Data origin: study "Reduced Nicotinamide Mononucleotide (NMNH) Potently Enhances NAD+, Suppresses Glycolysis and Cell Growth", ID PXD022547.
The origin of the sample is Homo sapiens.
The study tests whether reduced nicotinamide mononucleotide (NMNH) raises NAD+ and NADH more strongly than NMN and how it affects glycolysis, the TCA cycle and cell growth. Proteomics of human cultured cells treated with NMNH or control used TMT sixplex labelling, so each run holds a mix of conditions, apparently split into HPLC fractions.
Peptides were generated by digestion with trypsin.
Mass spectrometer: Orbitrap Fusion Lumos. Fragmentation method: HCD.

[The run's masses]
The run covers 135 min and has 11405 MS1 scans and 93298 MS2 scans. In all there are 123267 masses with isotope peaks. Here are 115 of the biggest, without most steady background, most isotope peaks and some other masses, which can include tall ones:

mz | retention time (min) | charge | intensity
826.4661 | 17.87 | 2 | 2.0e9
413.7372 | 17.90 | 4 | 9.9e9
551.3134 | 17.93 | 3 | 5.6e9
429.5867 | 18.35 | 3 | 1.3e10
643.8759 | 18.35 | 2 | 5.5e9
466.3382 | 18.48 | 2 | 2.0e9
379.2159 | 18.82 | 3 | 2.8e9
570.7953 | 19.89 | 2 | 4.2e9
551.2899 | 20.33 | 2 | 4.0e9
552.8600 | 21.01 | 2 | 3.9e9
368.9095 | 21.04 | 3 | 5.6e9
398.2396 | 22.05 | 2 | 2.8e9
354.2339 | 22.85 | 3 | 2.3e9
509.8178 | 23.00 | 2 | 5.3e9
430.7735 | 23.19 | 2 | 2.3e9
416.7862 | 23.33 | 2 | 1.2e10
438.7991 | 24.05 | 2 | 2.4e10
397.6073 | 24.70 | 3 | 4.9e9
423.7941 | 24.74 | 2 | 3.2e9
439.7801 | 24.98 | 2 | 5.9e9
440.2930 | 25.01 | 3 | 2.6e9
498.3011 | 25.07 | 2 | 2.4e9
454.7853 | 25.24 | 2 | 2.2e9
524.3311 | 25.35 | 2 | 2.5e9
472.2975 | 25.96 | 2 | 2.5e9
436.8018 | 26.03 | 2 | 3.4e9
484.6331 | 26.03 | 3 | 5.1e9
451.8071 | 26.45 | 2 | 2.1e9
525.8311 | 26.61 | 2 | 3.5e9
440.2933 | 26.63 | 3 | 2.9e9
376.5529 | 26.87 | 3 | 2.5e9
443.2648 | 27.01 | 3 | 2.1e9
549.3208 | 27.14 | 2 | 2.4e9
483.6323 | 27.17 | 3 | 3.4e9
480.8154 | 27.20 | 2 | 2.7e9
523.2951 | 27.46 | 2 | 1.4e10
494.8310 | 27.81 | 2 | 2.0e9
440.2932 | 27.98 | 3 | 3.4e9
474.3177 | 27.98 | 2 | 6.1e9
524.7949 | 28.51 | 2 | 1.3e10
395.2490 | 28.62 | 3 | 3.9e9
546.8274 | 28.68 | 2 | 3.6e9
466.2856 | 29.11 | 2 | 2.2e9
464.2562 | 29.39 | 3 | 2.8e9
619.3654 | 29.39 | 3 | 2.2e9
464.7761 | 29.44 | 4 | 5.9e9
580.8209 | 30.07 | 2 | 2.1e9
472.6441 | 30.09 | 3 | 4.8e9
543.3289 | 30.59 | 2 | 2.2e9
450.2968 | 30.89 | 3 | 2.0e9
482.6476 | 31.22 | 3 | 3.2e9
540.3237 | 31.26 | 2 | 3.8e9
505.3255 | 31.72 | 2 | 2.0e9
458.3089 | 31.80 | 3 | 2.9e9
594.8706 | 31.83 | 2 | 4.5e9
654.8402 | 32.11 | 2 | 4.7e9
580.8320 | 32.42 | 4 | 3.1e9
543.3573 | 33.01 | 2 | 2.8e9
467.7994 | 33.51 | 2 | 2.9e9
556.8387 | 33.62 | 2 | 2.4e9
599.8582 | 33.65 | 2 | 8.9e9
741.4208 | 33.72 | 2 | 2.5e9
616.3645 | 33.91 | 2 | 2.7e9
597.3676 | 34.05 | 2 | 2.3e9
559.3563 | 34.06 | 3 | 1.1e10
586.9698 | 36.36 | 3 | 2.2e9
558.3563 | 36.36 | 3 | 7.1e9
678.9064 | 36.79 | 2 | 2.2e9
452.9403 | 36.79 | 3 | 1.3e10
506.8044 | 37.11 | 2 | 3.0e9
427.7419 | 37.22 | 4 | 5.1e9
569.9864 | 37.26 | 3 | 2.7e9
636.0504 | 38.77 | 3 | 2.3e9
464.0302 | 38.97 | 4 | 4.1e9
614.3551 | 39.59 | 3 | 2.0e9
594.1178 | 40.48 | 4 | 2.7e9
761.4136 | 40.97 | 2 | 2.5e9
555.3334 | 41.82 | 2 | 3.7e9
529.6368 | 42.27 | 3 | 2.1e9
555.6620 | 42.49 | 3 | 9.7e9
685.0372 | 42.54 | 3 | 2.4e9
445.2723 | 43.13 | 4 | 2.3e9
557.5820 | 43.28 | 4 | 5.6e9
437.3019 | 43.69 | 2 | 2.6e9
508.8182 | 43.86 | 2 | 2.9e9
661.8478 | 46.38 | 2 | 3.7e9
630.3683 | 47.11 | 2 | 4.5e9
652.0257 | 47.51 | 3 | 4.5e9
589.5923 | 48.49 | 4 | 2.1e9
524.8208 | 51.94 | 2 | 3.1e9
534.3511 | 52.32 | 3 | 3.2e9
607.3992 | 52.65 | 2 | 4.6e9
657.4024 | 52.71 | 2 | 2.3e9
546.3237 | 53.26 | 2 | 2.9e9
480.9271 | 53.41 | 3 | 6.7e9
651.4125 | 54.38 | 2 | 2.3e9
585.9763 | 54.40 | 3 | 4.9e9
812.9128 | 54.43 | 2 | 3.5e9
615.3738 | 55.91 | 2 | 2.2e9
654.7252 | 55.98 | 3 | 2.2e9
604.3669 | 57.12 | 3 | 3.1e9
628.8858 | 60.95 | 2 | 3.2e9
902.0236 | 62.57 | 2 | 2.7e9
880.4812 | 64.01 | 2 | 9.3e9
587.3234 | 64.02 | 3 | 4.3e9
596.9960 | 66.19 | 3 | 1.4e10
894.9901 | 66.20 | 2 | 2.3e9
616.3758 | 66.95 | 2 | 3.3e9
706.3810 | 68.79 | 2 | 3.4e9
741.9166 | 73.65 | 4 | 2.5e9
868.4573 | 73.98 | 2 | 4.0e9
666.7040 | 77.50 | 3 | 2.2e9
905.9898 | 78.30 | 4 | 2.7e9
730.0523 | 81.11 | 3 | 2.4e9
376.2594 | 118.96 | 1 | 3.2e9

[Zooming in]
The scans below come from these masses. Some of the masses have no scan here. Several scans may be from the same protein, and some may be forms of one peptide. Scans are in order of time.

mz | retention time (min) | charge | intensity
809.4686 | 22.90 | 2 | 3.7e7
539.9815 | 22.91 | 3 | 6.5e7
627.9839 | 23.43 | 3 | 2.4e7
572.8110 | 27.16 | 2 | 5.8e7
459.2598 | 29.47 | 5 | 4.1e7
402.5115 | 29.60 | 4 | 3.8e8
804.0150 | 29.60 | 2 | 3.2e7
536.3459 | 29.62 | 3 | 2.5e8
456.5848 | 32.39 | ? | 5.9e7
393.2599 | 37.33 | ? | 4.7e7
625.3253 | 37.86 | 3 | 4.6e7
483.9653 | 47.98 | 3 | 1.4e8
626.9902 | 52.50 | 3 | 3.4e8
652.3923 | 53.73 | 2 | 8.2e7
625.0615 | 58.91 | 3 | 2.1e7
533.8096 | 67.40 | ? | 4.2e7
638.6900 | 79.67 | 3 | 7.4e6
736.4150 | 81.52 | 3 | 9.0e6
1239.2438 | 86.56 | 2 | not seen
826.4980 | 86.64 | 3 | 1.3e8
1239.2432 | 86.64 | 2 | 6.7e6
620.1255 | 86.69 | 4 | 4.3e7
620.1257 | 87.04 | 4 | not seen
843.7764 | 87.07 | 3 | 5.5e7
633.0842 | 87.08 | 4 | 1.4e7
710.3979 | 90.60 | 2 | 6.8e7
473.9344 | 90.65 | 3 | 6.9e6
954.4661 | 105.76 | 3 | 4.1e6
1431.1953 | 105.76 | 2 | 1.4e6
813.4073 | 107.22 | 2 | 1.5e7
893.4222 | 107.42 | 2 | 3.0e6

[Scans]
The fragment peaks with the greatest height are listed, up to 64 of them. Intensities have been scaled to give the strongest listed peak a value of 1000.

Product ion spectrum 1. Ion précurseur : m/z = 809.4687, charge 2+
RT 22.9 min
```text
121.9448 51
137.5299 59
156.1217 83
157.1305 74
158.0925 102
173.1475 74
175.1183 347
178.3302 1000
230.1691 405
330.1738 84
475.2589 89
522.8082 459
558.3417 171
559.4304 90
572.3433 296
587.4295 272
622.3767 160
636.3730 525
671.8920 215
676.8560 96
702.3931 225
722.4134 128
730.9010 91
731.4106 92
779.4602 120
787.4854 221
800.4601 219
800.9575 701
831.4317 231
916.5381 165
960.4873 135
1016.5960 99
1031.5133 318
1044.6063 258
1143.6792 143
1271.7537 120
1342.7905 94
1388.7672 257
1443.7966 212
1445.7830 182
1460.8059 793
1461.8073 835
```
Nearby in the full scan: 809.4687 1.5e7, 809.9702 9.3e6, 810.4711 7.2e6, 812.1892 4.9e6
Sequence: [+229.1629]-K[+229.1629]AEEQVQATR, probability 0.99
Protein: Tax1-binding protein 1 (TAX1BP1, Q86VP1)
Marked peaks:
* 158.0925 = y(1)-NH3
* 175.1183 = y(1)
* 230.1691 = intact tag
* 330.1738 = y(3)-NH3
* 475.2589 = y(4)
* 522.8082 = b(5)(2+)
* 559.4304 = a(1)
* 572.3433 = b(6)(2+)
* 587.4295 = b(1)
* 636.3730 = b(7)(2+)
* 671.8920 = b(8)(2+)
* 702.3931 = y(6)
* 722.4134 = b(9)(2+)
* 800.4601 = prec-H2O(2+)
* 800.9575 = prec-NH3(2+)
* 831.4317 = y(7)
* 916.5381 = b(4)
* 960.4873 = y(8)
* 1031.5133 = y(9)
* 1044.6063 = b(5)
* 1143.6792 = b(6)
* 1271.7537 = b(7)
* 1342.7905 = b(8)
* 1443.7966 = b(9)

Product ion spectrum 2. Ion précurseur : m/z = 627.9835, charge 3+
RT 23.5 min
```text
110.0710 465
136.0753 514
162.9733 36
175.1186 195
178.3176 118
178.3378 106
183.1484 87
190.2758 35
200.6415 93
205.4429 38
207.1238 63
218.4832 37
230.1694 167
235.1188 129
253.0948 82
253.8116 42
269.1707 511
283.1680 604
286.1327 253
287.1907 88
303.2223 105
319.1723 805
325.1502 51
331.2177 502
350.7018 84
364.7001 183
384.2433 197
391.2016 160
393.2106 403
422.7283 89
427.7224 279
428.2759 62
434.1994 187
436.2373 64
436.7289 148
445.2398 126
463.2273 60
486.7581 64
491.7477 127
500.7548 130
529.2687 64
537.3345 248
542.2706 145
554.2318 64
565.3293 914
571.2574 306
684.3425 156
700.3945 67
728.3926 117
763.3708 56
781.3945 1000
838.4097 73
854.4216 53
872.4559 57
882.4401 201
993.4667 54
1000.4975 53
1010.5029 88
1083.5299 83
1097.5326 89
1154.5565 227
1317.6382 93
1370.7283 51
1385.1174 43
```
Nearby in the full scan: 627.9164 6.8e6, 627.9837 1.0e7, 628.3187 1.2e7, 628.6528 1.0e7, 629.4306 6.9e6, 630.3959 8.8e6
Sequence: [+229.1629]-TPHYGSQTPLHDGSR, probability 0.99
Protein: Transcription elongation factor SPT5 (SUPT5H, O00267)
Marked peaks:
* 110.0710 = imm. H
* 136.0753 = imm. Y
* 175.1186 = y(1)
* 207.1238 = PH-CO internal
* 230.1694 = intact tag
* 235.1188 = PH internal
* 253.0948 = HD internal
* 283.1680 = b(3)(2+)
* 286.1327 = y(5)(2+)
* 303.2223 = a(1)
* 319.1723 = y(3)
* 331.2177 = b(1)
* 364.7001 = b(4)(2+)
* 391.2016 = y(7)(2+)
* 393.2106 = b(5)(2+)
* 427.7224 = b(6)-H2O(2+)
* 434.1994 = y(4)
* 436.7289 = b(6)(2+)
* 463.2273 = PLHD internal
* 491.7477 = b(7)-H2O(2+)
* 500.7548 = b(7)(2+)
* 537.3345 = a(3)
* 542.2706 = b(8)-H2O(2+)
* 554.2318 = y(5)-NH3
* 565.3293 = b(3)
* 571.2574 = y(5)
* 684.3425 = y(6)
* 700.3945 = a(4)
* 728.3926 = b(4)
* 781.3945 = y(7)
* 854.4216 = b(14)(2+)
* 882.4401 = y(8)
* 993.4667 = y(9)-NH3
* 1000.4975 = b(7)
* 1010.5029 = y(9)
* 1097.5326 = y(10)
* 1154.5565 = y(11)

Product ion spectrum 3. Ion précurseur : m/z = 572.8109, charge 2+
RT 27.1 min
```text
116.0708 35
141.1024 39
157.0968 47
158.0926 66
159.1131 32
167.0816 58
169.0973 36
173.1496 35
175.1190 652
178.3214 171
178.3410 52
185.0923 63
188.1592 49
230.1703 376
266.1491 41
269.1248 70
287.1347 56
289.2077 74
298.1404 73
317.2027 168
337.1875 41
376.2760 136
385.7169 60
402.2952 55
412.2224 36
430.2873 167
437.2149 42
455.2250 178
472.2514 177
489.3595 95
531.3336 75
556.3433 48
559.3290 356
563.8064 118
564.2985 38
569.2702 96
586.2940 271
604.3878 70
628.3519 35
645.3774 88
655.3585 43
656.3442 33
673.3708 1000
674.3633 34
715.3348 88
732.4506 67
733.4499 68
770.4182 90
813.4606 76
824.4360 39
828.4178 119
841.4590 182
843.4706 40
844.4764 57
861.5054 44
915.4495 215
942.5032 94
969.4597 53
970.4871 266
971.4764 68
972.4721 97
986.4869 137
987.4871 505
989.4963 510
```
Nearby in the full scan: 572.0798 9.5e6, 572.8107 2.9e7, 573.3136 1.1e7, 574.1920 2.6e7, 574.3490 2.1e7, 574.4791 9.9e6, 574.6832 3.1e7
Sequence: [+229.1629]-SLENPAER, probability 0.99
Protein: Tax1-binding protein 1 (TAX1BP1, Q86VP1)
Marked peaks:
* 141.1024 = PA-CO internal
* 158.0926 = y(1)-NH3
* 169.0973 = PA internal
* 175.1190 = y(1)
* 230.1703 = intact tag
* 287.1347 = y(2)-NH3
* 289.2077 = a(1)
* 298.1404 = PAE internal
* 317.2027 = b(1)
* 402.2952 = a(2)
* 430.2873 = b(2)
* 455.2250 = y(4)-NH3
* 472.2514 = y(4)
* 531.3336 = a(3)
* 559.3290 = b(3)
* 563.8064 = prec-H2O(2+)
* 564.2985 = prec-NH3(2+)
* 569.2702 = y(5)-NH3
* 586.2940 = y(5)
* 645.3774 = a(4)
* 655.3585 = b(4)-H2O
* 656.3442 = b(4)-NH3
* 673.3708 = b(4)
* 715.3348 = y(6)
* 770.4182 = b(5)
* 813.4606 = a(6)
* 824.4360 = b(6)-NH3
* 828.4178 = y(7)
* 841.4590 = b(6)

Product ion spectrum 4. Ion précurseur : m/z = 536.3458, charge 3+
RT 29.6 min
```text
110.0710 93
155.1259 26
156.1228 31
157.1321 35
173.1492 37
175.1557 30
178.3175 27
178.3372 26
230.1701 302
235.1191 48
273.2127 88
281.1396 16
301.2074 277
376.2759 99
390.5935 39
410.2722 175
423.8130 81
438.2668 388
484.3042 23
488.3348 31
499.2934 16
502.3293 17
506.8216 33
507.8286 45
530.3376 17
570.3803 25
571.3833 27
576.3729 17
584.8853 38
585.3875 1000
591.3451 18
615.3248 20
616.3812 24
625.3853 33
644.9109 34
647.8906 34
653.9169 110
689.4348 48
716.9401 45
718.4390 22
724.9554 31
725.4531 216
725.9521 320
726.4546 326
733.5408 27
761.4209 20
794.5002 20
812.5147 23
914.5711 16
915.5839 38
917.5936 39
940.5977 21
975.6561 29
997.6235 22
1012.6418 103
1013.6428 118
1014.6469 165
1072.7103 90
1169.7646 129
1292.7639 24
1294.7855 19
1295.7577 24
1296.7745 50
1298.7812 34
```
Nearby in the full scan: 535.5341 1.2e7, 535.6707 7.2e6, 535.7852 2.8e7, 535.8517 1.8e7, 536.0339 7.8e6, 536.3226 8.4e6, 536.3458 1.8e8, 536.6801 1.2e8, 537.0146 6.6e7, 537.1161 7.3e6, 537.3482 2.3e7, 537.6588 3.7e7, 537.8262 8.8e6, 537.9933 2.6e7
Sequence: [+229.1629]-AHPPELK[+229.1629]K[+229.1629], probability 0.99
Protein: Putative small nuclear ribonucleoprotein G-like protein 15 (SNRPGP15, A8MWD9) (or a close relative)
Marked peaks:
* 110.0710 = imm. H
* 230.1701 = intact tag
* 235.1191 = HP internal
* 273.2127 = a(1)
* 301.2074 = b(1)
* 376.2759 = y(1)
* 390.5935 = y(6)(3+)
* 410.2722 = a(2)
* 423.8130 = y(3)(2+)
* 438.2668 = b(2)
* 488.3348 = y(4)(2+)
* 585.3875 = y(6)(2+)
* 616.3812 = b(7)(2+)
* 644.9109 = y(7)-H2O(2+)
* 653.9169 = y(7)(2+)
* 733.5408 = y(2)
* 761.4209 = b(5)
* 794.5002 = PPELK[+229.1629] internal
* 975.6561 = y(4)
* 1072.7103 = y(5)
* 1169.7646 = y(6)

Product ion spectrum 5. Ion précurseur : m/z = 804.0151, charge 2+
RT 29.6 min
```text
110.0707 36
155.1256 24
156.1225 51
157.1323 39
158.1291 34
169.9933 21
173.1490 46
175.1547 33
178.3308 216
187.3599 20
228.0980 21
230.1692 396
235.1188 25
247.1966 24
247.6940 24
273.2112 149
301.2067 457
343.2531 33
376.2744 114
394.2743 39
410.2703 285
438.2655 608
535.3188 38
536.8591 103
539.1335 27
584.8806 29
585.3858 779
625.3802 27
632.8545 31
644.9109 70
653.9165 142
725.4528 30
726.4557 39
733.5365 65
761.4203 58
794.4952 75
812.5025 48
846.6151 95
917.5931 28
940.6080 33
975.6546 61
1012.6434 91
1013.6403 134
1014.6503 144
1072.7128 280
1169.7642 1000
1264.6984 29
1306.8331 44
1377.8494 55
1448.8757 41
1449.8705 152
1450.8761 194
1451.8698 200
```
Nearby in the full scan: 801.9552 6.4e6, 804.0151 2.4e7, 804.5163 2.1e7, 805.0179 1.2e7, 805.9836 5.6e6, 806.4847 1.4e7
The same neutral mass as scan 4, at another charge and at about the same time. Shared peaks include that scan's b(5), y(1), y(2), y(4), y(5), y(6), y(6)(2+) and y(7)(2+).
Sequence: [+229.1629]-AHPPELK[+229.1629]K[+229.1629], probability 0.99
Protein: Putative small nuclear ribonucleoprotein G-like protein 15 (SNRPGP15, A8MWD9) (or a close relative)
Marked peaks:
* 110.0707 = imm. H
* 230.1692 = intact tag
* 235.1188 = HP internal
* 273.2112 = a(1)
* 301.2067 = b(1)
* 376.2744 = y(1)
* 410.2703 = a(2)
* 438.2655 = b(2)
* 535.3188 = b(3)
* 536.8591 = y(5)(2+)
* 585.3858 = y(6)(2+)
* 644.9109 = y(7)-H2O(2+)
* 653.9165 = y(7)(2+)
* 733.5365 = y(2)
* 761.4203 = b(5)
* 794.4952 = PPELK[+229.1629] internal
* 846.6151 = y(3)
* 975.6546 = y(4)
* 1072.7128 = y(5)
* 1169.7642 = y(6)
* 1306.8331 = y(7)

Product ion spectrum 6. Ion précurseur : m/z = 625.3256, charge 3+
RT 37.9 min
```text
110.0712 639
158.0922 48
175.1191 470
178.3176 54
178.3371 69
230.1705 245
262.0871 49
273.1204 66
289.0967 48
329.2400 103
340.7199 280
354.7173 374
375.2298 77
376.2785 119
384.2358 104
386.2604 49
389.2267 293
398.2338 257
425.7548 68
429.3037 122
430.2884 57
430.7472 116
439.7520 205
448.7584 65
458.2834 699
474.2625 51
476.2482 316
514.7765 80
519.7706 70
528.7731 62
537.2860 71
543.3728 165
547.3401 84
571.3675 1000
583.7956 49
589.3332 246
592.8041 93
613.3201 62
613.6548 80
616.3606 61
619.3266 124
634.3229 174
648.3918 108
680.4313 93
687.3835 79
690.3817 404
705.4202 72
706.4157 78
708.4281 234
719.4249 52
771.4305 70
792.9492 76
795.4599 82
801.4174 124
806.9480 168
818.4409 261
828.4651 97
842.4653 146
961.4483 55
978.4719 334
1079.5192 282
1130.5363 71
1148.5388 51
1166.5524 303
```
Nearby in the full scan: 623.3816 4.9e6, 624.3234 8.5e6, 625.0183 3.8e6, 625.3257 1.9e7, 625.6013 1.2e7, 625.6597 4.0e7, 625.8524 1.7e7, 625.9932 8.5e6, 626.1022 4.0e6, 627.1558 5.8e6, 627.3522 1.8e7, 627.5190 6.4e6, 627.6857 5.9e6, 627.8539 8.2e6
Sequence: [+229.1629]-VELHSTC[+57.0215]QTISVDR, probability 0.99
Protein: Transcription elongation factor SPT5 (SUPT5H, O00267)
Marked peaks:
* 110.0712 = imm. H
* 158.0922 = y(1)-NH3
* 175.1191 = y(1)
* 230.1705 = intact tag
* 262.0871 = TC[+57.0215] internal
* 273.1204 = y(2)-NH3
* 289.0967 = C[+57.0215]Q internal
* 329.2400 = b(1)
* 354.7173 = b(4)(2+)
* 389.2267 = b(5)-H2O(2+)
* 398.2338 = b(5)(2+)
* 430.2884 = a(2)
* 439.7520 = b(6)-H2O(2+)
* 448.7584 = b(6)(2+)
* 458.2834 = b(2)
* 476.2482 = y(4)
* 519.7706 = b(7)-H2O(2+)
* 528.7731 = b(7)(2+)
* 543.3728 = a(3)
* 571.3675 = b(3)
* 583.7956 = b(8)-H2O(2+)
* 589.3332 = y(5)
* 592.8041 = b(8)(2+)
* 619.3266 = prec-H2O(3+)
* 634.3229 = b(9)-H2O(2+)
* 680.4313 = a(4)
* 690.3817 = y(6)
* 708.4281 = b(4)
* 795.4599 = b(5)
* 801.4174 = y(7)-NH3
* 818.4409 = y(7)
* 961.4483 = y(8)-NH3
* 978.4719 = y(8)
* 1079.5192 = y(9)
* 1148.5388 = y(10)-H2O
* 1166.5524 = y(10)

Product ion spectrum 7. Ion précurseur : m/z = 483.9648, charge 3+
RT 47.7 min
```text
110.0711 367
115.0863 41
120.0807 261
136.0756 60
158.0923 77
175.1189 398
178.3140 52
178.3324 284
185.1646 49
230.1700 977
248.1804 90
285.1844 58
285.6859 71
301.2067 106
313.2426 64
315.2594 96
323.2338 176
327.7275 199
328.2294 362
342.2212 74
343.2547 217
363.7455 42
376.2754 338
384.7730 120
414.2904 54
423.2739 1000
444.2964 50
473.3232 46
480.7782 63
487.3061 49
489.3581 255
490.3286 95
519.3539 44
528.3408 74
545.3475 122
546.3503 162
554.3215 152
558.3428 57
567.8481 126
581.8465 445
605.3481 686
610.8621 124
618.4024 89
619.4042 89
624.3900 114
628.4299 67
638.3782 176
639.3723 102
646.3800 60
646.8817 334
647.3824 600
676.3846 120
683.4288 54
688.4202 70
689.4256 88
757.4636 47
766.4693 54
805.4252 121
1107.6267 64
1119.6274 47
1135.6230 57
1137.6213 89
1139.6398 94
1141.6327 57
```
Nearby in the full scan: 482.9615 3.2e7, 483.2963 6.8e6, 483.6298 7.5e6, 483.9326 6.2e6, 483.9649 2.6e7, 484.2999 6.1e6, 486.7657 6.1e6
Sequence: [+229.1629]-LFDAEK[+229.1629]IR, probability 0.99
Protein: Transcription elongation factor SPT5 (SUPT5H, O00267)
Marked peaks:
* 120.0807 = imm. F
* 158.0923 = y(1)-NH3
* 175.1189 = y(1)
* 230.1700 = intact tag
* 315.2594 = a(1)
* 323.2338 = y(3)(2+)
* 343.2547 = b(1)
* 423.2739 = y(5)(2+)
* 490.3286 = b(2)
* 554.3215 = y(7)(2+)
* 558.3428 = AEK[+229.1629] internal
* 581.8465 = b(6)(2+)
* 605.3481 = b(3)
* 628.4299 = y(3)-NH3
* 676.3846 = b(4)
* 805.4252 = b(5)
* 1107.6267 = y(7)

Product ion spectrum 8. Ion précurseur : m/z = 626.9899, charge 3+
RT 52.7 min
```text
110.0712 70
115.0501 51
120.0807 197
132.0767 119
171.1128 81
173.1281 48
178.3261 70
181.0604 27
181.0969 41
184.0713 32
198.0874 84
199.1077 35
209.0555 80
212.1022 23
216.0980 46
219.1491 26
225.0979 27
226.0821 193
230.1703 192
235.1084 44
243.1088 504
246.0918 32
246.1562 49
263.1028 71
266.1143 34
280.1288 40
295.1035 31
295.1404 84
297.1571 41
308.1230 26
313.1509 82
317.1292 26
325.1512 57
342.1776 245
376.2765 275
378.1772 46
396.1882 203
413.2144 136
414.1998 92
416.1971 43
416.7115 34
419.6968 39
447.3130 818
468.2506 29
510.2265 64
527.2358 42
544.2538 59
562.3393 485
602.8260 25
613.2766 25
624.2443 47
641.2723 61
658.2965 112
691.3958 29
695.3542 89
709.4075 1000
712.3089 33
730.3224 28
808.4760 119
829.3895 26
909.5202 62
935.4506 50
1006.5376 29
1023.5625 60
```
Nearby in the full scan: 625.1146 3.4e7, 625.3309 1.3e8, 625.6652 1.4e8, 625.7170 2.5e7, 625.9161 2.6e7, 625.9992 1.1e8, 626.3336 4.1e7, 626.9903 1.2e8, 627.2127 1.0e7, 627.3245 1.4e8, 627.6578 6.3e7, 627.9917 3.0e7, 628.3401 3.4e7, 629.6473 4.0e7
Sequence: unassigned

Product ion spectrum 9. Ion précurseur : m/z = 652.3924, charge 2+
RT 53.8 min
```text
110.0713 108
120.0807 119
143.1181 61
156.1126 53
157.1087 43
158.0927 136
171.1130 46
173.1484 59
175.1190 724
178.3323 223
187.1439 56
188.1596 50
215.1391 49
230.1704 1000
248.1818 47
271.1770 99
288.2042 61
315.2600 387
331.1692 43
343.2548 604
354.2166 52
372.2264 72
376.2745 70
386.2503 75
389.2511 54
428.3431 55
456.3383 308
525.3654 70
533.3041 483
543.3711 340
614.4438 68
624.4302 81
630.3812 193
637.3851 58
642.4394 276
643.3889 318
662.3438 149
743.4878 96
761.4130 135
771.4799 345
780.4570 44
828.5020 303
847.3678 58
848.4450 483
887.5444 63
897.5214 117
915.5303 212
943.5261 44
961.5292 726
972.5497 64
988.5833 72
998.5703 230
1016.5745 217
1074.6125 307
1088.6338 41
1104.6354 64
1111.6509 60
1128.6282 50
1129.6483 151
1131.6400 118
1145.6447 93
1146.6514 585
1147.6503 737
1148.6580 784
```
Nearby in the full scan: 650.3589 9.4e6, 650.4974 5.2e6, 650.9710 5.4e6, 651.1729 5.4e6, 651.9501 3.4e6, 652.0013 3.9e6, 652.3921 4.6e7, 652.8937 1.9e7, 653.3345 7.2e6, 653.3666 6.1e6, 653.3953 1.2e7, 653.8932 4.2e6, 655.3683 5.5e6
Sequence: [+229.1629]-LLSVEGSTLR, probability 0.99
Protein: Unconventional myosin-Ic (MYO1C, O00159)
Marked peaks:
* 157.1087 = y(1)-H2O
* 158.0927 = y(1)-NH3
* 175.1190 = y(1)
* 187.1439 = TL-CO internal
* 215.1391 = TL internal
* 230.1704 = intact tag
* 271.1770 = y(2)-NH3
* 288.2042 = y(2)
* 315.2600 = a(1)
* 343.2548 = b(1)
* 372.2264 = y(3)-NH3
* 389.2511 = y(3)
* 428.3431 = a(2)
* 456.3383 = b(2)
* 525.3654 = b(3)-H2O
* 533.3041 = y(5)
* 543.3711 = b(3)
* 614.4438 = a(4)
* 624.4302 = b(4)-H2O
* 642.4394 = b(4)
* 643.3889 = prec-H2O(2+)
* 662.3438 = y(6)
* 743.4878 = a(5)
* 761.4130 = y(7)
* 771.4799 = b(5)
* 828.5020 = b(6)
* 848.4450 = y(8)
* 887.5444 = a(7)
* 897.5214 = b(7)-H2O
* 915.5303 = b(7)
* 943.5261 = y(9)-H2O
* 961.5292 = y(9)
* 988.5833 = a(8)
* 998.5703 = b(8)-H2O
* 1016.5745 = b(8)
* 1111.6509 = b(9)-H2O

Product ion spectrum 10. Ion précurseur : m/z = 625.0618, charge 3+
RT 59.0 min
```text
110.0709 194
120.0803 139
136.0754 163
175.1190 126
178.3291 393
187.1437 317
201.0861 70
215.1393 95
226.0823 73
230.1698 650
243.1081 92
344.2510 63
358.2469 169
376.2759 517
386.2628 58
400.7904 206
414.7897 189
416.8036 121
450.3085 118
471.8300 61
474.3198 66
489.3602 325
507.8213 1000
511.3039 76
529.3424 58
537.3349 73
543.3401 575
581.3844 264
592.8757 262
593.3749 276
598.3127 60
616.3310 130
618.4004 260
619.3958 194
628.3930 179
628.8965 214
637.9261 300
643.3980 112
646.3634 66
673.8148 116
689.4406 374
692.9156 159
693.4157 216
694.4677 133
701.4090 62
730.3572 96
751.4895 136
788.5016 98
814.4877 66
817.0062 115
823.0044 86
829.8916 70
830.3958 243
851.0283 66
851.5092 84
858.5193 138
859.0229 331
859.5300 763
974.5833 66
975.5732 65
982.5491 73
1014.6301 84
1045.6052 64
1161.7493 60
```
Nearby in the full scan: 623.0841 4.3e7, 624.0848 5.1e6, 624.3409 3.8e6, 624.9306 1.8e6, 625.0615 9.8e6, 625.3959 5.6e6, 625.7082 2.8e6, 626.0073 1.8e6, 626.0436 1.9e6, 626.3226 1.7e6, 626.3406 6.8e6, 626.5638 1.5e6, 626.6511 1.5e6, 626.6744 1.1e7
Sequence: [+229.1629]-K[+229.1629]QLADAVAELK[+229.1629], probability 0.99
Protein: Tax1-binding protein 1 (TAX1BP1, Q86VP1)
Marked peaks:
* 201.0861 = AE internal
* 230.1698 = intact tag
* 358.2469 = b(2)(2+)
* 376.2759 = y(1)
* 414.7897 = b(3)(2+)
* 450.3085 = b(4)(2+)
* 489.3602 = y(2)
* 507.8213 = b(5)(2+)
* 543.3401 = b(6)(2+)
* 592.8757 = b(7)(2+)
* 593.3749 = b(7)(2+) iso1
* 618.4004 = y(3)
* 628.3930 = b(8)(2+)
* 628.8965 = b(8)(2+) iso1
* 689.4406 = y(4)
* 692.9156 = b(9)(2+)
* 693.4157 = b(9)(2+) iso1
* 788.5016 = y(5)
* 1014.6301 = b(5)
* 1045.6052 = y(8)

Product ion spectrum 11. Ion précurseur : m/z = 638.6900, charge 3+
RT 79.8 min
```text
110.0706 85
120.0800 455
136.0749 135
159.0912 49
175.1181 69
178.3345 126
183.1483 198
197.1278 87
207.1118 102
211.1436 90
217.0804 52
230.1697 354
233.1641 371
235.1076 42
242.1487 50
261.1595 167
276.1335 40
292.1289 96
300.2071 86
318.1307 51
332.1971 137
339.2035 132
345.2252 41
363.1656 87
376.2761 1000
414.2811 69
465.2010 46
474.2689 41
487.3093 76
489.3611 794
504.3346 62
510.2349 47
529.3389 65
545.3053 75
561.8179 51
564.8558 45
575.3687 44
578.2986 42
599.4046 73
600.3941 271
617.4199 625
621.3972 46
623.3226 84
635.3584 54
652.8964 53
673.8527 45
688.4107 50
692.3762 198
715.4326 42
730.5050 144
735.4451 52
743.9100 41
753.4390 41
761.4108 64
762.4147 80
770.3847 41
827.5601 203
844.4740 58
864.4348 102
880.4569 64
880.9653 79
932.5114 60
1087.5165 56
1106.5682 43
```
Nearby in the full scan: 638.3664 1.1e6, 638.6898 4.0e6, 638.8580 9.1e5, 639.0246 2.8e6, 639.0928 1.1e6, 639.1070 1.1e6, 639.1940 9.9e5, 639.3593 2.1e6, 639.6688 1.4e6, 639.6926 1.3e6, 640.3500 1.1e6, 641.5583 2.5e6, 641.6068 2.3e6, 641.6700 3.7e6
Sequence: FIAYQFTDTPLQIK[+229.1629], probability 0.99
Protein: Transcription elongation factor SPT5 (SUPT5H, O00267)
Marked peaks:
* 120.0800 = imm. F
* 136.0749 = imm. Y
* 183.1483 = PL-CO internal
* 207.1118 = AY-CO internal
* 211.1436 = PL internal
* 217.0804 = TD internal
* 230.1697 = intact tag
* 233.1641 = a(2)
* 235.1076 = AY internal
* 242.1487 = LQ internal
* 261.1595 = b(2)
* 276.1335 = QF internal
* 292.1289 = YQ internal
* 318.1307 = TDT internal
* 332.1971 = b(3)
* 339.2035 = PLQ internal
* 363.1656 = AYQ internal
* 376.2761 = y(1)
* 414.2811 = y(5)(2+)
* 465.2010 = FTDT internal
* 489.3611 = y(2)
* 510.2349 = AYQF internal
* 600.3941 = y(3)-NH3
* 617.4199 = y(3)
* 623.3226 = b(5)
* 730.5050 = y(4)
* 770.3847 = b(6)
* 827.5601 = y(5)
* 1087.5165 = b(9)

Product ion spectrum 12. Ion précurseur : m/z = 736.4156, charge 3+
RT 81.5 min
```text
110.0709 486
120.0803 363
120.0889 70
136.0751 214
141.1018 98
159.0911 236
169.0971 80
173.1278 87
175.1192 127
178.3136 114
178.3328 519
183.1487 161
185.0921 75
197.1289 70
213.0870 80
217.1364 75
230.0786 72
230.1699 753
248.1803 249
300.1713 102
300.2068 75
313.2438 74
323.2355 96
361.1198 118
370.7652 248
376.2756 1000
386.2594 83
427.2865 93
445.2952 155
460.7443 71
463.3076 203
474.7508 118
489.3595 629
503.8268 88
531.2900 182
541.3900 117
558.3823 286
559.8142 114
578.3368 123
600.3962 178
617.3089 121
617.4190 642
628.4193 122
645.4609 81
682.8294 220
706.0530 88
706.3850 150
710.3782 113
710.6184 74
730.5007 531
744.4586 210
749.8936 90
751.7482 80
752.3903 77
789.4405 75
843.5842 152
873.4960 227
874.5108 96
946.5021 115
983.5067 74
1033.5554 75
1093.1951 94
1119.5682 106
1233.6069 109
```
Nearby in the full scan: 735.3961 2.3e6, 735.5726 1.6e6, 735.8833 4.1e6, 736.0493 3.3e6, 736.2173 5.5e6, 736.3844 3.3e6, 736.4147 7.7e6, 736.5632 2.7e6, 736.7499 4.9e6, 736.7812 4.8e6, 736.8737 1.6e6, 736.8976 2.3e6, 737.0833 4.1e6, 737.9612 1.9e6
Sequence: SK[+229.1629]LWEMDNMLIQIK[+229.1629], probability 0.99
Protein: MORF4 family-associated protein 1 (MRFAP1, Q9Y605) (or a close relative)
Marked peaks:
* 159.0911 = imm. W
* 230.0786 = DN internal
* 230.1699 = intact tag
* 300.1713 = LW internal
* 361.1198 = MDN internal
* 376.2756 = y(1)
* 427.2865 = b(2)-H2O
* 445.2952 = b(2)
* 489.3595 = y(2)
* 558.3823 = b(3)
* 600.3962 = y(3)-NH3
* 617.3089 = b(8)(2+)
* 617.4190 = y(3)
* 682.8294 = b(9)(2+)
* 730.5007 = y(4)
* 744.4586 = b(4)
* 843.5842 = y(5)
* 873.4960 = b(5)
* 1119.5682 = b(7)
* 1233.6069 = b(8)

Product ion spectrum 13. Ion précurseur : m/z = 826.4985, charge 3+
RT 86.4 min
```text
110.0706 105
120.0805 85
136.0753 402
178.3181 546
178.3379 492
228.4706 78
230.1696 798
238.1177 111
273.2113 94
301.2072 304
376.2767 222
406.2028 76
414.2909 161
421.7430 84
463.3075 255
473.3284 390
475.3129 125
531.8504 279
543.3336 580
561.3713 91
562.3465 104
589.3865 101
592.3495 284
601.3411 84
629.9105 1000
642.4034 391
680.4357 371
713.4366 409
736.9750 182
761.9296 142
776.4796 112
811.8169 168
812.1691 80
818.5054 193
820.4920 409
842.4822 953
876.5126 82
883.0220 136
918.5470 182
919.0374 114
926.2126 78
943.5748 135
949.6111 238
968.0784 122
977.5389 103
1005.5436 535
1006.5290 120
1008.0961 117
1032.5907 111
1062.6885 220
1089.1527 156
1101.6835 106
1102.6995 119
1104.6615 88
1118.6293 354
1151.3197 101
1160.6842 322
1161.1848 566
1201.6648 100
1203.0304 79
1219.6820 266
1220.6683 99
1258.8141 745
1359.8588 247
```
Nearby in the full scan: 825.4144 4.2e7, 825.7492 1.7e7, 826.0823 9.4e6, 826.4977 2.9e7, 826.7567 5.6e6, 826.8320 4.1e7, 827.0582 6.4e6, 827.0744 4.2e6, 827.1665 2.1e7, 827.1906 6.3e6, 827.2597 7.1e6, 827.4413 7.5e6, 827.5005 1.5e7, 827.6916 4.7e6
Sequence: [+229.1629]-ALEVAEYLTPVLK[+229.1629]ESK[+229.1629], probability 0.99
Protein: Ubiquitin-like-conjugating enzyme ATG3 (ATG3, Q9NT62)
Marked peaks:
* 136.0753 = imm. Y
* 230.1696 = intact tag
* 273.2113 = a(1)
* 301.2072 = b(1)
* 376.2767 = y(1)
* 414.2909 = b(2)
* 463.3075 = y(2)
* 475.3129 = y(4)(2+)
* 531.8504 = y(5)(2+)
* 543.3336 = b(3)
* 592.3495 = y(3)
* 629.9105 = y(7)(2+)
* 642.4034 = b(4)
* 680.4357 = y(8)(2+)
* 713.4366 = b(5)
* 736.9750 = y(9)(2+)
* 818.5054 = y(10)(2+)
* 820.4920 = prec-H2O(3+)
* 842.4822 = b(6)
* 883.0220 = y(11)(2+)
* 918.5470 = y(12)(2+)
* 943.5748 = b(13)(2+)
* 949.6111 = y(4)
* 968.0784 = y(13)(2+)
* 1005.5436 = b(7)
* 1008.0961 = b(14)(2+)
* 1062.6885 = y(5)
* 1089.1527 = y(15)(2+)
* 1118.6293 = b(8)
* 1201.6648 = b(9)-H2O
* 1219.6820 = b(9)
* 1258.8141 = y(7)
* 1359.8588 = y(8)

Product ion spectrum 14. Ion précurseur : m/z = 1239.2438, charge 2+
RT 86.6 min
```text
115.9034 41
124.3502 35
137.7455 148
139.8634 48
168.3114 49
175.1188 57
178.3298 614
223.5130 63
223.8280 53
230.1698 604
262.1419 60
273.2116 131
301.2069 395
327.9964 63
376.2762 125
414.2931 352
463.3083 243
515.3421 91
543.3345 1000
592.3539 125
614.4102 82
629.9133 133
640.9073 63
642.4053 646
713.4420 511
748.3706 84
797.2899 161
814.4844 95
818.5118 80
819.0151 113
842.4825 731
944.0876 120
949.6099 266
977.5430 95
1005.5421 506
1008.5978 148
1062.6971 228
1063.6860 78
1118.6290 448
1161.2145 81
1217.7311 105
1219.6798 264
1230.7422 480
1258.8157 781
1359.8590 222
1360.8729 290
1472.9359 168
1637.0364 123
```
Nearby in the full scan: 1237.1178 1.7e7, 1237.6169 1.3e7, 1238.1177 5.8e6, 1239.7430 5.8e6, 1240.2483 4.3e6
Same neutral mass as scan 13, in a different charge state and at about the same time. The peaks in common include that scan's y(1), y(2), y(3), y(4), y(5), y(7), y(8) and y(10)(2+).
Sequence: [+229.1629]-ALEVAEYLTPVLK[+229.1629]ESK[+229.1629], probability 0.99
Protein: Ubiquitin-like-conjugating enzyme ATG3 (ATG3, Q9NT62)
Marked peaks:
* 230.1698 = intact tag
* 273.2116 = a(1)
* 301.2069 = b(1)
* 376.2762 = y(1)
* 414.2931 = b(2)
* 463.3083 = y(2)
* 515.3421 = a(3)
* 543.3345 = b(3)
* 592.3539 = y(3)
* 614.4102 = a(4)
* 642.4053 = b(4)
* 713.4420 = b(5)
* 814.4844 = a(6)
* 818.5118 = y(10)(2+)
* 819.0151 = y(10)(2+) iso1
* 842.4825 = b(6)
* 949.6099 = y(4)
* 1005.5421 = b(7)
* 1062.6971 = y(5)
* 1118.6290 = b(8)
* 1219.6798 = b(9)
* 1230.7422 = prec-NH3(2+)
* 1258.8157 = y(7)
* 1359.8590 = y(8)
* 1360.8729 = y(8) iso1
* 1472.9359 = y(9)

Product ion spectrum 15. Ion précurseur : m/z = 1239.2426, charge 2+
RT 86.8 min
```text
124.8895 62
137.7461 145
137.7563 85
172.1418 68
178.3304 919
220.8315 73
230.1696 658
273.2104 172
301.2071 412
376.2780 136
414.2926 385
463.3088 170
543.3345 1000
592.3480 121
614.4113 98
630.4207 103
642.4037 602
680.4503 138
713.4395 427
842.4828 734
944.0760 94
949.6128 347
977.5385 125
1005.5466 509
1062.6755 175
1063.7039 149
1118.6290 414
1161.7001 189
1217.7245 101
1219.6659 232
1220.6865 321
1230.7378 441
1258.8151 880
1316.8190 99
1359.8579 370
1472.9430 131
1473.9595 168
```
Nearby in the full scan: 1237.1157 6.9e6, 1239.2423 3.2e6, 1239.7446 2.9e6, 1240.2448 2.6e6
The same precursor as scan 14 and at about the same time. Shared peaks include scan 14's b(9), y(1), y(2), y(3), y(4), y(7), y(8) and y(9).
Sequence: [+229.1629]-ALEVAEYLTPVLK[+229.1629]ESK[+229.1629], probability 0.99
Protein: Ubiquitin-like-conjugating enzyme ATG3 (ATG3, Q9NT62)
Marked peaks:
* 230.1696 = intact tag
* 273.2104 = a(1)
* 301.2071 = b(1)
* 376.2780 = y(1)
* 414.2926 = b(2)
* 463.3088 = y(2)
* 543.3345 = b(3)
* 592.3480 = y(3)
* 614.4113 = a(4)
* 642.4037 = b(4)
* 713.4395 = b(5)
* 842.4828 = b(6)
* 949.6128 = y(4)
* 1005.5466 = b(7)
* 1118.6290 = b(8)
* 1219.6659 = b(9)
* 1230.7378 = prec-NH3(2+)
* 1258.8151 = y(7)
* 1359.8579 = y(8)
* 1472.9430 = y(9)

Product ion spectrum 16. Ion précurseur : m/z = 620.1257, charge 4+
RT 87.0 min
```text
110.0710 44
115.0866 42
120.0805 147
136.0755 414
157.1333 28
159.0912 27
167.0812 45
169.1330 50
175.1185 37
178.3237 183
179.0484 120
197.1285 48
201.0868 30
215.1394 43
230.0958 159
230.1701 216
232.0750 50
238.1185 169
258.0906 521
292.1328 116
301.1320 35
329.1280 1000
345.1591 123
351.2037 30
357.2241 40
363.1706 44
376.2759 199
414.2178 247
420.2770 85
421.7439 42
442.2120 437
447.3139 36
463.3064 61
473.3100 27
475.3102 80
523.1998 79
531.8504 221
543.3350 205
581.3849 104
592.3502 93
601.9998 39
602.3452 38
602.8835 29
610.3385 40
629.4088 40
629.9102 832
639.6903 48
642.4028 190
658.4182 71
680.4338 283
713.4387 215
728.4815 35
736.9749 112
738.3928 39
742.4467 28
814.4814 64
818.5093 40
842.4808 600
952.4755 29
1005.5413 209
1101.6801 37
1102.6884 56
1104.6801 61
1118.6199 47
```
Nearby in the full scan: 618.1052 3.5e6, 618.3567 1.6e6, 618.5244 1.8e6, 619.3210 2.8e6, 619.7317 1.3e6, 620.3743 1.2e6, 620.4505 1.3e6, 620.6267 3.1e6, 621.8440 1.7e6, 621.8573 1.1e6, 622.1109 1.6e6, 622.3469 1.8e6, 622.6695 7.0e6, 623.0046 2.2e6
The same neutral mass as scan 13, at another charge. Recurring here: scan 13's y(2), y(3), y(4)(2+), y(5)(2+), y(7)(2+), y(8)(2+), y(9)(2+) and y(10)(2+).
Sequence: [+229.1629]-ALEVAEYLTPVLK[+229.1629]ESK[+229.1629], probability 0.99
Protein: Ubiquitin-like-conjugating enzyme ATG3 (ATG3, Q9NT62)
Marked peaks:
* 136.0755 = imm. Y
* 169.1330 = PV-CO internal
* 197.1285 = PV internal
* 201.0868 = AE internal
* 215.1394 = LT internal
* 230.1701 = intact tag
* 376.2759 = y(1)
* 420.2770 = y(7)(3+)
* 463.3064 = y(2)
* 475.3102 = y(4)(2+)
* 531.8504 = y(5)(2+)
* 543.3350 = b(3)
* 581.3849 = y(6)(2+)
* 592.3502 = y(3)
* 629.9102 = y(7)(2+)
* 642.4028 = b(4)
* 680.4338 = y(8)(2+)
* 713.4387 = b(5)
* 736.9749 = y(9)(2+)
* 814.4814 = a(6)
* 818.5093 = y(10)(2+)
* 842.4808 = b(6)
* 1005.5413 = b(7)
* 1118.6199 = b(8)

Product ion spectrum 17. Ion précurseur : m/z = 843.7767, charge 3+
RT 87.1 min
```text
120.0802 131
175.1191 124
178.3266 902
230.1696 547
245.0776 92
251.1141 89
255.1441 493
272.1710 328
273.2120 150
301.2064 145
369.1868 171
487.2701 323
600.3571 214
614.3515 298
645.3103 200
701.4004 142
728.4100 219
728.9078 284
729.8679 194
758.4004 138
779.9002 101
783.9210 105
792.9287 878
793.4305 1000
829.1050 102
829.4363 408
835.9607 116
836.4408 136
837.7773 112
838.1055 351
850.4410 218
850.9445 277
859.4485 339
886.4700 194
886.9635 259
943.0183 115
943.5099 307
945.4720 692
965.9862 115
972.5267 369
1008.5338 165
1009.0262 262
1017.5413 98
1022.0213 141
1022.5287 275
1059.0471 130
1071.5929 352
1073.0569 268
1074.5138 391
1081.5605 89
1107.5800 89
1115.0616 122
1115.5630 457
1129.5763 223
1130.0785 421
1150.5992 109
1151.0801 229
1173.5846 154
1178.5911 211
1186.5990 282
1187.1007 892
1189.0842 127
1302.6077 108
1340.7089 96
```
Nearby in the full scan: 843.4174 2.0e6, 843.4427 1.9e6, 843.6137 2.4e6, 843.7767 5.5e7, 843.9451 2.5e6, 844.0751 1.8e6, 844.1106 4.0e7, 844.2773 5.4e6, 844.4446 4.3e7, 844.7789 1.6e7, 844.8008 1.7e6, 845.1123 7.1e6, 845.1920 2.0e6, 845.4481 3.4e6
Sequence: [+229.1629]-AGELTEDEVERVITIMQNPR, probability 0.99
Protein: Small ribosomal subunit protein uS13 (RPS18, P62269)
Marked peaks:
* 175.1191 = y(1)
* 230.1696 = intact tag
* 245.0776 = ED internal
* 255.1441 = y(2)-NH3
* 272.1710 = y(2)
* 273.2120 = a(1)
* 301.2064 = b(1)
* 369.1868 = y(3)-NH3
* 487.2701 = b(3)
* 600.3571 = b(4)
* 614.3515 = y(10)(2+)
* 645.3103 = y(5)
* 701.4004 = b(5)
* 728.4100 = y(12)(2+)
* 728.9078 = y(12)(2+) iso1
* 729.8679 = b(11)(2+)
* 758.4004 = y(6)
* 783.9210 = y(13)-H2O(2+)
* 792.9287 = y(13)(2+)
* 793.4305 = y(13)(2+) iso1
* 837.7773 = prec-H2O(3+)
* 838.1055 = prec-NH3(3+)
* 850.4410 = y(14)(2+)
* 850.9445 = y(14)(2+) iso1
* 859.4485 = y(7)
* 886.4700 = b(14)(2+)
* 943.0183 = b(15)(2+)
* 945.4720 = b(7)
* 972.5267 = y(8)
* 1008.5338 = b(16)(2+)
* 1022.0213 = y(17)(2+)
* 1022.5287 = y(17)(2+) iso1
* 1071.5929 = y(9)
* 1074.5138 = b(8)
* 1115.0616 = y(19)(2+)
* 1129.5763 = b(18)(2+)
* 1130.0785 = b(18)(2+) iso1
* 1173.5846 = b(9)
* 1302.6077 = b(10)

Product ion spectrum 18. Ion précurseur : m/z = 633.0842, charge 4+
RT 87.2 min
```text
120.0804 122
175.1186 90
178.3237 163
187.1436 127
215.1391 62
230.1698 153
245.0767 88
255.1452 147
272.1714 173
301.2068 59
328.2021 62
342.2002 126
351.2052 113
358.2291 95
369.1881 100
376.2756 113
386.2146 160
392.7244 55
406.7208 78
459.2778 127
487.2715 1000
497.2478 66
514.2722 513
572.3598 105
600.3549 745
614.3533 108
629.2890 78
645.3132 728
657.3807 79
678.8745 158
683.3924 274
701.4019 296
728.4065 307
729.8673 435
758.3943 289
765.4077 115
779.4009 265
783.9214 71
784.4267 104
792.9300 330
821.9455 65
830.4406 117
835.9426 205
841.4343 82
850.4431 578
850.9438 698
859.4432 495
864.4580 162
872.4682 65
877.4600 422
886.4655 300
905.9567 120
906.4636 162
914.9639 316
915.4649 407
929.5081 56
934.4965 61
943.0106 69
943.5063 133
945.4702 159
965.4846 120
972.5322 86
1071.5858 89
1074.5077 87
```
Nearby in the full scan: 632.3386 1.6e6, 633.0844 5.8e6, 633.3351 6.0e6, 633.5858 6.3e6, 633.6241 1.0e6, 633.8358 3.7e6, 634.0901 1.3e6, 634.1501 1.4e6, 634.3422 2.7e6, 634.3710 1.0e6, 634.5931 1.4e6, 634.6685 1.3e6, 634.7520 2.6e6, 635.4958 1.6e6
The same neutral mass as scan 17, at another charge and at about the same time. Shared peaks include that scan's y(5), y(6), y(7), y(8), y(10)(2+), y(12)(2+), y(13)(2+) and y(14)(2+).
Sequence: [+229.1629]-AGELTEDEVERVITIMQNPR, probability 0.99
Protein: Small ribosomal subunit protein uS13 (RPS18, P62269)
Marked peaks:
* 175.1186 = y(1)
* 187.1436 = LT-CO internal
* 215.1391 = LT internal
* 230.1698 = intact tag
* 245.0767 = ED internal
* 255.1452 = y(2)-NH3
* 272.1714 = y(2)
* 301.2068 = b(1)
* 358.2291 = b(2)
* 369.1881 = y(3)-NH3
* 386.2146 = y(3)
* 459.2778 = a(3)
* 487.2715 = b(3)
* 497.2478 = y(4)-NH3
* 514.2722 = y(4)
* 572.3598 = a(4)
* 600.3549 = b(4)
* 614.3533 = y(10)(2+)
* 645.3132 = y(5)
* 678.8745 = y(11)(2+)
* 683.3924 = b(5)-H2O
* 701.4019 = b(5)
* 728.4065 = y(12)(2+)
* 729.8673 = b(11)(2+)
* 758.3943 = y(6)
* 779.4009 = b(12)(2+)
* 783.9214 = y(13)-H2O(2+)
* 784.4267 = y(13)-H2O(2+) iso1
* 792.9300 = y(13)(2+)
* 830.4406 = b(6)
* 835.9426 = b(13)(2+)
* 841.4343 = y(7)-H2O
* 850.4431 = y(14)(2+)
* 850.9438 = y(14)(2+) iso1
* 859.4432 = y(7)
* 877.4600 = b(14)-H2O(2+)
* 886.4655 = b(14)(2+)
* 905.9567 = y(15)-H2O(2+)
* 906.4636 = y(15)-H2O(2+) iso1
* 914.9639 = y(15)(2+)
* 915.4649 = y(15)(2+) iso1
* 934.4965 = b(15)-NH3(2+)
* 943.0106 = b(15)(2+)
* 943.5063 = b(15)(2+) iso1
* 945.4702 = b(7)
* 965.4846 = y(16)(2+)
* 972.5322 = y(8)
* 1074.5077 = b(8)

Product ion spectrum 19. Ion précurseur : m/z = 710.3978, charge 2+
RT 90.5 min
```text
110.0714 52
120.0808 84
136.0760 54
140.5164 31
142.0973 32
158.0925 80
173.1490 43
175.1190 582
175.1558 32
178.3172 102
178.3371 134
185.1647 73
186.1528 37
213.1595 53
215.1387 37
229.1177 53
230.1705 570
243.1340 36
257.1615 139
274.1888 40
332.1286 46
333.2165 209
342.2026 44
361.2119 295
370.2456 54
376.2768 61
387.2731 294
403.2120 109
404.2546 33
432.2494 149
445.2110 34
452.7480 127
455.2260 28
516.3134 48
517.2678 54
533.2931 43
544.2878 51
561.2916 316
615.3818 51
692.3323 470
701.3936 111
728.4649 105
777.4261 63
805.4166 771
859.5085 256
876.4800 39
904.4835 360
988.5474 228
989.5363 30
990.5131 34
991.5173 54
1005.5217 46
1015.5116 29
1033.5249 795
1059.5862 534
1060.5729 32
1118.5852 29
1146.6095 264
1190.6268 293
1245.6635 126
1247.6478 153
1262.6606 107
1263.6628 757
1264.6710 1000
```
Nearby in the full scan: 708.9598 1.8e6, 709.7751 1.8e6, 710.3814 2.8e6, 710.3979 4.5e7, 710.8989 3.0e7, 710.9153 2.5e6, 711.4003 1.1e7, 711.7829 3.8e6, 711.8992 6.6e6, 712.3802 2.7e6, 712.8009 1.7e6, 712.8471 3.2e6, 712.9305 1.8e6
Sequence: [+229.1629]-MAEMLVELVR, probability 0.99
Protein: MORF4 family-associated protein 1 (MRFAP1, Q9Y605)
Marked peaks:
* 158.0925 = y(1)-NH3
* 175.1190 = y(1)
* 185.1647 = LV-CO internal
* 213.1595 = LV internal
* 215.1387 = EL-CO internal
* 229.1177 = VE internal
* 230.1705 = intact tag
* 243.1340 = EL internal
* 257.1615 = y(2)-NH3
* 274.1888 = y(2)
* 332.1286 = AEM internal
* 333.2165 = a(1)
* 342.2026 = LVE internal
* 361.2119 = b(1)
* 370.2456 = y(3)-NH3
* 387.2731 = y(3)
* 404.2546 = a(2)
* 432.2494 = b(2)
* 445.2110 = AEML internal
* 516.3134 = y(4)
* 533.2931 = a(3)
* 561.2916 = b(3)
* 615.3818 = y(5)
* 692.3323 = b(4)
* 701.3936 = prec-H2O(2+)
* 728.4649 = y(6)
* 805.4166 = b(5)
* 859.5085 = y(7)
* 904.4835 = b(6)
* 988.5474 = y(8)
* 1015.5116 = b(7)-H2O
* 1033.5249 = b(7)
* 1059.5862 = y(9)
* 1146.6095 = b(8)
* 1245.6635 = b(9)

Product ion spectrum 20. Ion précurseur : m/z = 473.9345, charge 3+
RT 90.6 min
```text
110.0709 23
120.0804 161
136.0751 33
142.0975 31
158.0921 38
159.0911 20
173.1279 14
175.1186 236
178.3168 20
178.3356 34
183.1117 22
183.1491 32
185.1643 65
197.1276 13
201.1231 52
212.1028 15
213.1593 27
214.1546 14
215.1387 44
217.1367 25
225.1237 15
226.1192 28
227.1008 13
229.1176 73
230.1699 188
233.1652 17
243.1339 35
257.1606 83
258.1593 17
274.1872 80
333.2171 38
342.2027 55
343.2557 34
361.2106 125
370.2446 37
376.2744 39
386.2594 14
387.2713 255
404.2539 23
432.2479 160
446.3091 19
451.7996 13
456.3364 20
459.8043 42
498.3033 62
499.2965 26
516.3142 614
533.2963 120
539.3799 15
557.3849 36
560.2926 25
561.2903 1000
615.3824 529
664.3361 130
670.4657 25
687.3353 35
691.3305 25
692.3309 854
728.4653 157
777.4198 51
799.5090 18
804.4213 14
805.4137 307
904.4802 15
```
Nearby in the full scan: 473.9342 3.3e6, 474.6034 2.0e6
The same neutral mass as scan 19, in a different charge state and at about the same time. Shared peaks include scan 19's b(5), b(6), y(1), y(2), y(3), y(4), y(5) and y(6).
Sequence: [+229.1629]-MAEMLVELVR, probability 0.99
Protein: MORF4 family-associated protein 1 (MRFAP1, Q9Y605)
Marked peaks:
* 158.0921 = y(1)-NH3
* 175.1186 = y(1)
* 185.1643 = LV-CO internal
* 201.1231 = VE-CO internal
* 213.1593 = LV internal
* 215.1387 = EL-CO internal
* 225.1237 = EL-H2O internal
* 229.1176 = VE internal
* 230.1699 = intact tag
* 243.1339 = EL internal
* 257.1606 = y(2)-NH3
* 274.1872 = y(2)
* 333.2171 = a(1)
* 342.2027 = LVE internal
* 361.2106 = b(1)
* 370.2446 = y(3)-NH3
* 387.2713 = y(3)
* 404.2539 = a(2)
* 432.2479 = b(2)
* 498.3033 = y(4)-H2O
* 516.3142 = y(4)
* 533.2963 = a(3)
* 561.2903 = b(3)
* 615.3824 = y(5)
* 664.3361 = a(4)
* 692.3309 = b(4)
* 728.4653 = y(6)
* 777.4198 = a(5)
* 805.4137 = b(5)
* 904.4802 = b(6)

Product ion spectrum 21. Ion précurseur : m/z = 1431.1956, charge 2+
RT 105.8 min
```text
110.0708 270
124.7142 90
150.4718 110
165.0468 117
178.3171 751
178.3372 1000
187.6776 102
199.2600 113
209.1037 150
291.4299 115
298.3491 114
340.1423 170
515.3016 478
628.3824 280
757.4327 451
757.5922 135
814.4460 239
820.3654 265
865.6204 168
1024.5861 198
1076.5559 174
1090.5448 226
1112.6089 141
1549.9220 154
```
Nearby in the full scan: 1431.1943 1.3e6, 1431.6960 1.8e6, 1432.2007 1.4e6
Sequence: [+229.1629]-GVEIEGPLSTETNWDIAHMISGFE, probability 0.90
Protein: Proteasome subunit beta type-4 (PSMB4, P28070)
Marked peaks:
* 110.0708 = imm. H
* 340.1423 = AHM internal
* 515.3016 = b(3)
* 628.3824 = b(4)
* 757.4327 = b(5)
* 814.4460 = b(6)
* 820.3654 = y(7)
* 1024.5861 = b(8)

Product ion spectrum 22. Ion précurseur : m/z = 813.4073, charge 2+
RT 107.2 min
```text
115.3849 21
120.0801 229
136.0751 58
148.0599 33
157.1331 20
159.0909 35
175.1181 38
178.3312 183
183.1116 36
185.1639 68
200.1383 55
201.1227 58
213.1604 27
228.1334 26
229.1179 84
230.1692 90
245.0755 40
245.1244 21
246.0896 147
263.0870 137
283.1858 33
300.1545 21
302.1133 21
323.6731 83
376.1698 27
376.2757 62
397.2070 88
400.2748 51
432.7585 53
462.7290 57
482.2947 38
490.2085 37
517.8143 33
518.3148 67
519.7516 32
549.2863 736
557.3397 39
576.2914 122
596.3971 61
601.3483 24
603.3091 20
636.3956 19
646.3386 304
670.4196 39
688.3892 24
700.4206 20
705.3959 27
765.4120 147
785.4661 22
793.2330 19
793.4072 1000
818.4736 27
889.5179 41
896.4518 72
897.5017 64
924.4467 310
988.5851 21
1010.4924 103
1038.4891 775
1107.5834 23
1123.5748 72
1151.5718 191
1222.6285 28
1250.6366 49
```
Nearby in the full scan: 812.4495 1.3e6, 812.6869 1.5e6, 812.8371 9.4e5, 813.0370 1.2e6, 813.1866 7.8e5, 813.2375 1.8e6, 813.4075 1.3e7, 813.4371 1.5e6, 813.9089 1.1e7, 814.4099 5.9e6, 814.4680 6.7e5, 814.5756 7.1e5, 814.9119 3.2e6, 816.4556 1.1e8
Sequence: [+229.1629]-GFDPFMNLVIDE, probability 0.99
Protein: Putative small nuclear ribonucleoprotein G-like protein 15 (SNRPGP15, A8MWD9) (or a close relative)
Marked peaks:
* 120.0801 = imm. F
* 148.0599 = y(1)
* 185.1639 = LV-CO internal
* 200.1383 = NL-CO internal
* 201.1227 = ID-CO internal
* 213.1604 = LV internal
* 228.1334 = NL internal
* 229.1179 = ID internal
* 230.1692 = intact tag
* 245.0755 = y(2)-H2O
* 246.0896 = MN internal
* 263.0870 = y(2)
* 376.1698 = y(3)
* 490.2085 = PFMN internal
* 549.2863 = b(3)
* 646.3386 = b(4)
* 765.4120 = a(5)
* 793.4072 = b(5)
* 896.4518 = a(6)
* 924.4467 = b(6)
* 1010.4924 = a(7)
* 1038.4891 = b(7)
* 1123.5748 = a(8)
* 1151.5718 = b(8)
* 1250.6366 = b(9)

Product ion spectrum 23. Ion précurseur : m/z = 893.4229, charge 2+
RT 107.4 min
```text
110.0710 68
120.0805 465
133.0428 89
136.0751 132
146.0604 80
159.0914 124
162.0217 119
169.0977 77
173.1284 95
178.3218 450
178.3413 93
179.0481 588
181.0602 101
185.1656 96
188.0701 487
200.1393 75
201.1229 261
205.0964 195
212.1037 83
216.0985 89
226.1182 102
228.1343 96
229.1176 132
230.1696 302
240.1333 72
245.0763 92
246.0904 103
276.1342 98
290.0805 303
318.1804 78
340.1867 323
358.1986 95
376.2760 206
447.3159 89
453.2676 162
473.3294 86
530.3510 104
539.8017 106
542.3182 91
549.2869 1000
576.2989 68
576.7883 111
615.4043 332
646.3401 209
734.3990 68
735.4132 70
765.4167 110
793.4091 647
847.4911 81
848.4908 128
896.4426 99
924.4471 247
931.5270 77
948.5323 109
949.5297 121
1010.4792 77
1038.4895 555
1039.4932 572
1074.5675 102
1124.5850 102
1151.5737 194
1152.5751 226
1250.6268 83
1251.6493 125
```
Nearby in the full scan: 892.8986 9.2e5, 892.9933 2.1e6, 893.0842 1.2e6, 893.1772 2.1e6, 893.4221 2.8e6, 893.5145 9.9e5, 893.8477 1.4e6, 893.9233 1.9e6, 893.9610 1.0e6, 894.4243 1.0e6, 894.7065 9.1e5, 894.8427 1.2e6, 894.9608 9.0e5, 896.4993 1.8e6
Relative to scan 22, this peptide measures about 160.03 Da heavier. Recurring here: scan 22's b(3), b(4), b(5), b(6), b(7) and b(8).
Sequence: [+229.1629]-GFDPFMNLVIDEC[+57.0215], probability 0.99
Protein: Putative small nuclear ribonucleoprotein G-like protein 15 (SNRPGP15, A8MWD9) (or a close relative)
Marked peaks:
* 120.0805 = imm. F
* 133.0428 = imm. C(cam)
* 179.0481 = y(1)
* 230.1696 = intact tag
* 290.0805 = y(2)-H2O
* 549.2869 = b(3)
* 646.3401 = b(4)
* 765.4167 = a(5)
* 793.4091 = b(5)
* 924.4471 = b(6)
* 1038.4895 = b(7)
* 1039.4932 = b(7) iso1
* 1151.5737 = b(8)
* 1152.5751 = b(8) iso1

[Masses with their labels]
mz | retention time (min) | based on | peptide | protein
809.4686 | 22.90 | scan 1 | [+229.1629]-K[+229.1629]AEEQVQATR | TAX1BP1
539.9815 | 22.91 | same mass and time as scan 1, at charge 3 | [+229.1629]-K[+229.1629]AEEQVQATR | TAX1BP1
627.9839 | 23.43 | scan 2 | [+229.1629]-TPHYGSQTPLHDGSR | SUPT5H
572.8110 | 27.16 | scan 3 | [+229.1629]-SLENPAER | TAX1BP1
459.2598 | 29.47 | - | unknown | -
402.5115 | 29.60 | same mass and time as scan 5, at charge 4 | [+229.1629]-AHPPELK[+229.1629]K[+229.1629] | SNRPGP15 (or a close relative)
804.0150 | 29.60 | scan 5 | [+229.1629]-AHPPELK[+229.1629]K[+229.1629] | SNRPGP15 (or a close relative)
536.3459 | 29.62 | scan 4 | [+229.1629]-AHPPELK[+229.1629]K[+229.1629] | SNRPGP15 (or a close relative)
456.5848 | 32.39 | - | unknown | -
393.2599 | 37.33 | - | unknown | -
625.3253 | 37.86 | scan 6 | [+229.1629]-VELHSTC[+57.0215]QTISVDR | SUPT5H
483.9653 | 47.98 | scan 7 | [+229.1629]-LFDAEK[+229.1629]IR | SUPT5H
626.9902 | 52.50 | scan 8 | unknown | -
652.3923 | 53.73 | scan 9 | [+229.1629]-LLSVEGSTLR | MYO1C
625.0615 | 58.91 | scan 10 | [+229.1629]-K[+229.1629]QLADAVAELK[+229.1629] | TAX1BP1
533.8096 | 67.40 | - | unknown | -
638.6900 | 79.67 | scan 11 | FIAYQFTDTPLQIK[+229.1629] | SUPT5H
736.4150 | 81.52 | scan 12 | SK[+229.1629]LWEMDNMLIQIK[+229.1629] | MRFAP1 (or a close relative)
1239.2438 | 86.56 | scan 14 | [+229.1629]-ALEVAEYLTPVLK[+229.1629]ESK[+229.1629] | ATG3
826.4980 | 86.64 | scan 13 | [+229.1629]-ALEVAEYLTPVLK[+229.1629]ESK[+229.1629] | ATG3
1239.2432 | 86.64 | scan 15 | [+229.1629]-ALEVAEYLTPVLK[+229.1629]ESK[+229.1629] | ATG3
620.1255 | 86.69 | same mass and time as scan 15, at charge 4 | [+229.1629]-ALEVAEYLTPVLK[+229.1629]ESK[+229.1629] | ATG3
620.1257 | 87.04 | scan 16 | [+229.1629]-ALEVAEYLTPVLK[+229.1629]ESK[+229.1629] | ATG3
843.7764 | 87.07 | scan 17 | [+229.1629]-AGELTEDEVERVITIMQNPR | RPS18
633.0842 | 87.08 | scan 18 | [+229.1629]-AGELTEDEVERVITIMQNPR | RPS18
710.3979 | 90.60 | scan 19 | [+229.1629]-MAEMLVELVR | MRFAP1
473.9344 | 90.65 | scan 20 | [+229.1629]-MAEMLVELVR | MRFAP1
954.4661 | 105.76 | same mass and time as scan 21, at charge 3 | [+229.1629]-GVEIEGPLSTETNWDIAHMISGFE | PSMB4
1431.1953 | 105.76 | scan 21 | [+229.1629]-GVEIEGPLSTETNWDIAHMISGFE | PSMB4
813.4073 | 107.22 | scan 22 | [+229.1629]-GFDPFMNLVIDE | SNRPGP15 (or a close relative)
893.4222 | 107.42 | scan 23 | [+229.1629]-GFDPFMNLVIDEC[+57.0215] | SNRPGP15 (or a close relative)

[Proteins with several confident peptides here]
- Scans 1, 3 and 10: 3 peptides of Tax1-binding protein 1 (TAX1BP1, Q86VP1). These scans cover residues 358-367, 403-413 and 593-600 of its 789 residues.
- Scans 2, 6, 7 and 11: 4 peptides of Transcription elongation factor SPT5 (SUPT5H, O00267). These scans cover residues 200-213, 339-346, 734-747 and 799-813 of its 1087 residues.
- Scans 4, 5, 22 and 23: 3 peptides of Putative small nuclear ribonucleoprotein G-like protein 15 (SNRPGP15, A8MWD9). These scans cover residues 4-11 and 33-45 of its 76 residues. Each could also come from a close relative.
- Scans 12, 19 and 20: 2 peptides of MORF4 family-associated protein 1 (MRFAP1, Q9Y605). These scans cover residues 55-68 and 110-119 of its 127 residues. 1 of the peptides could also come from a close relative.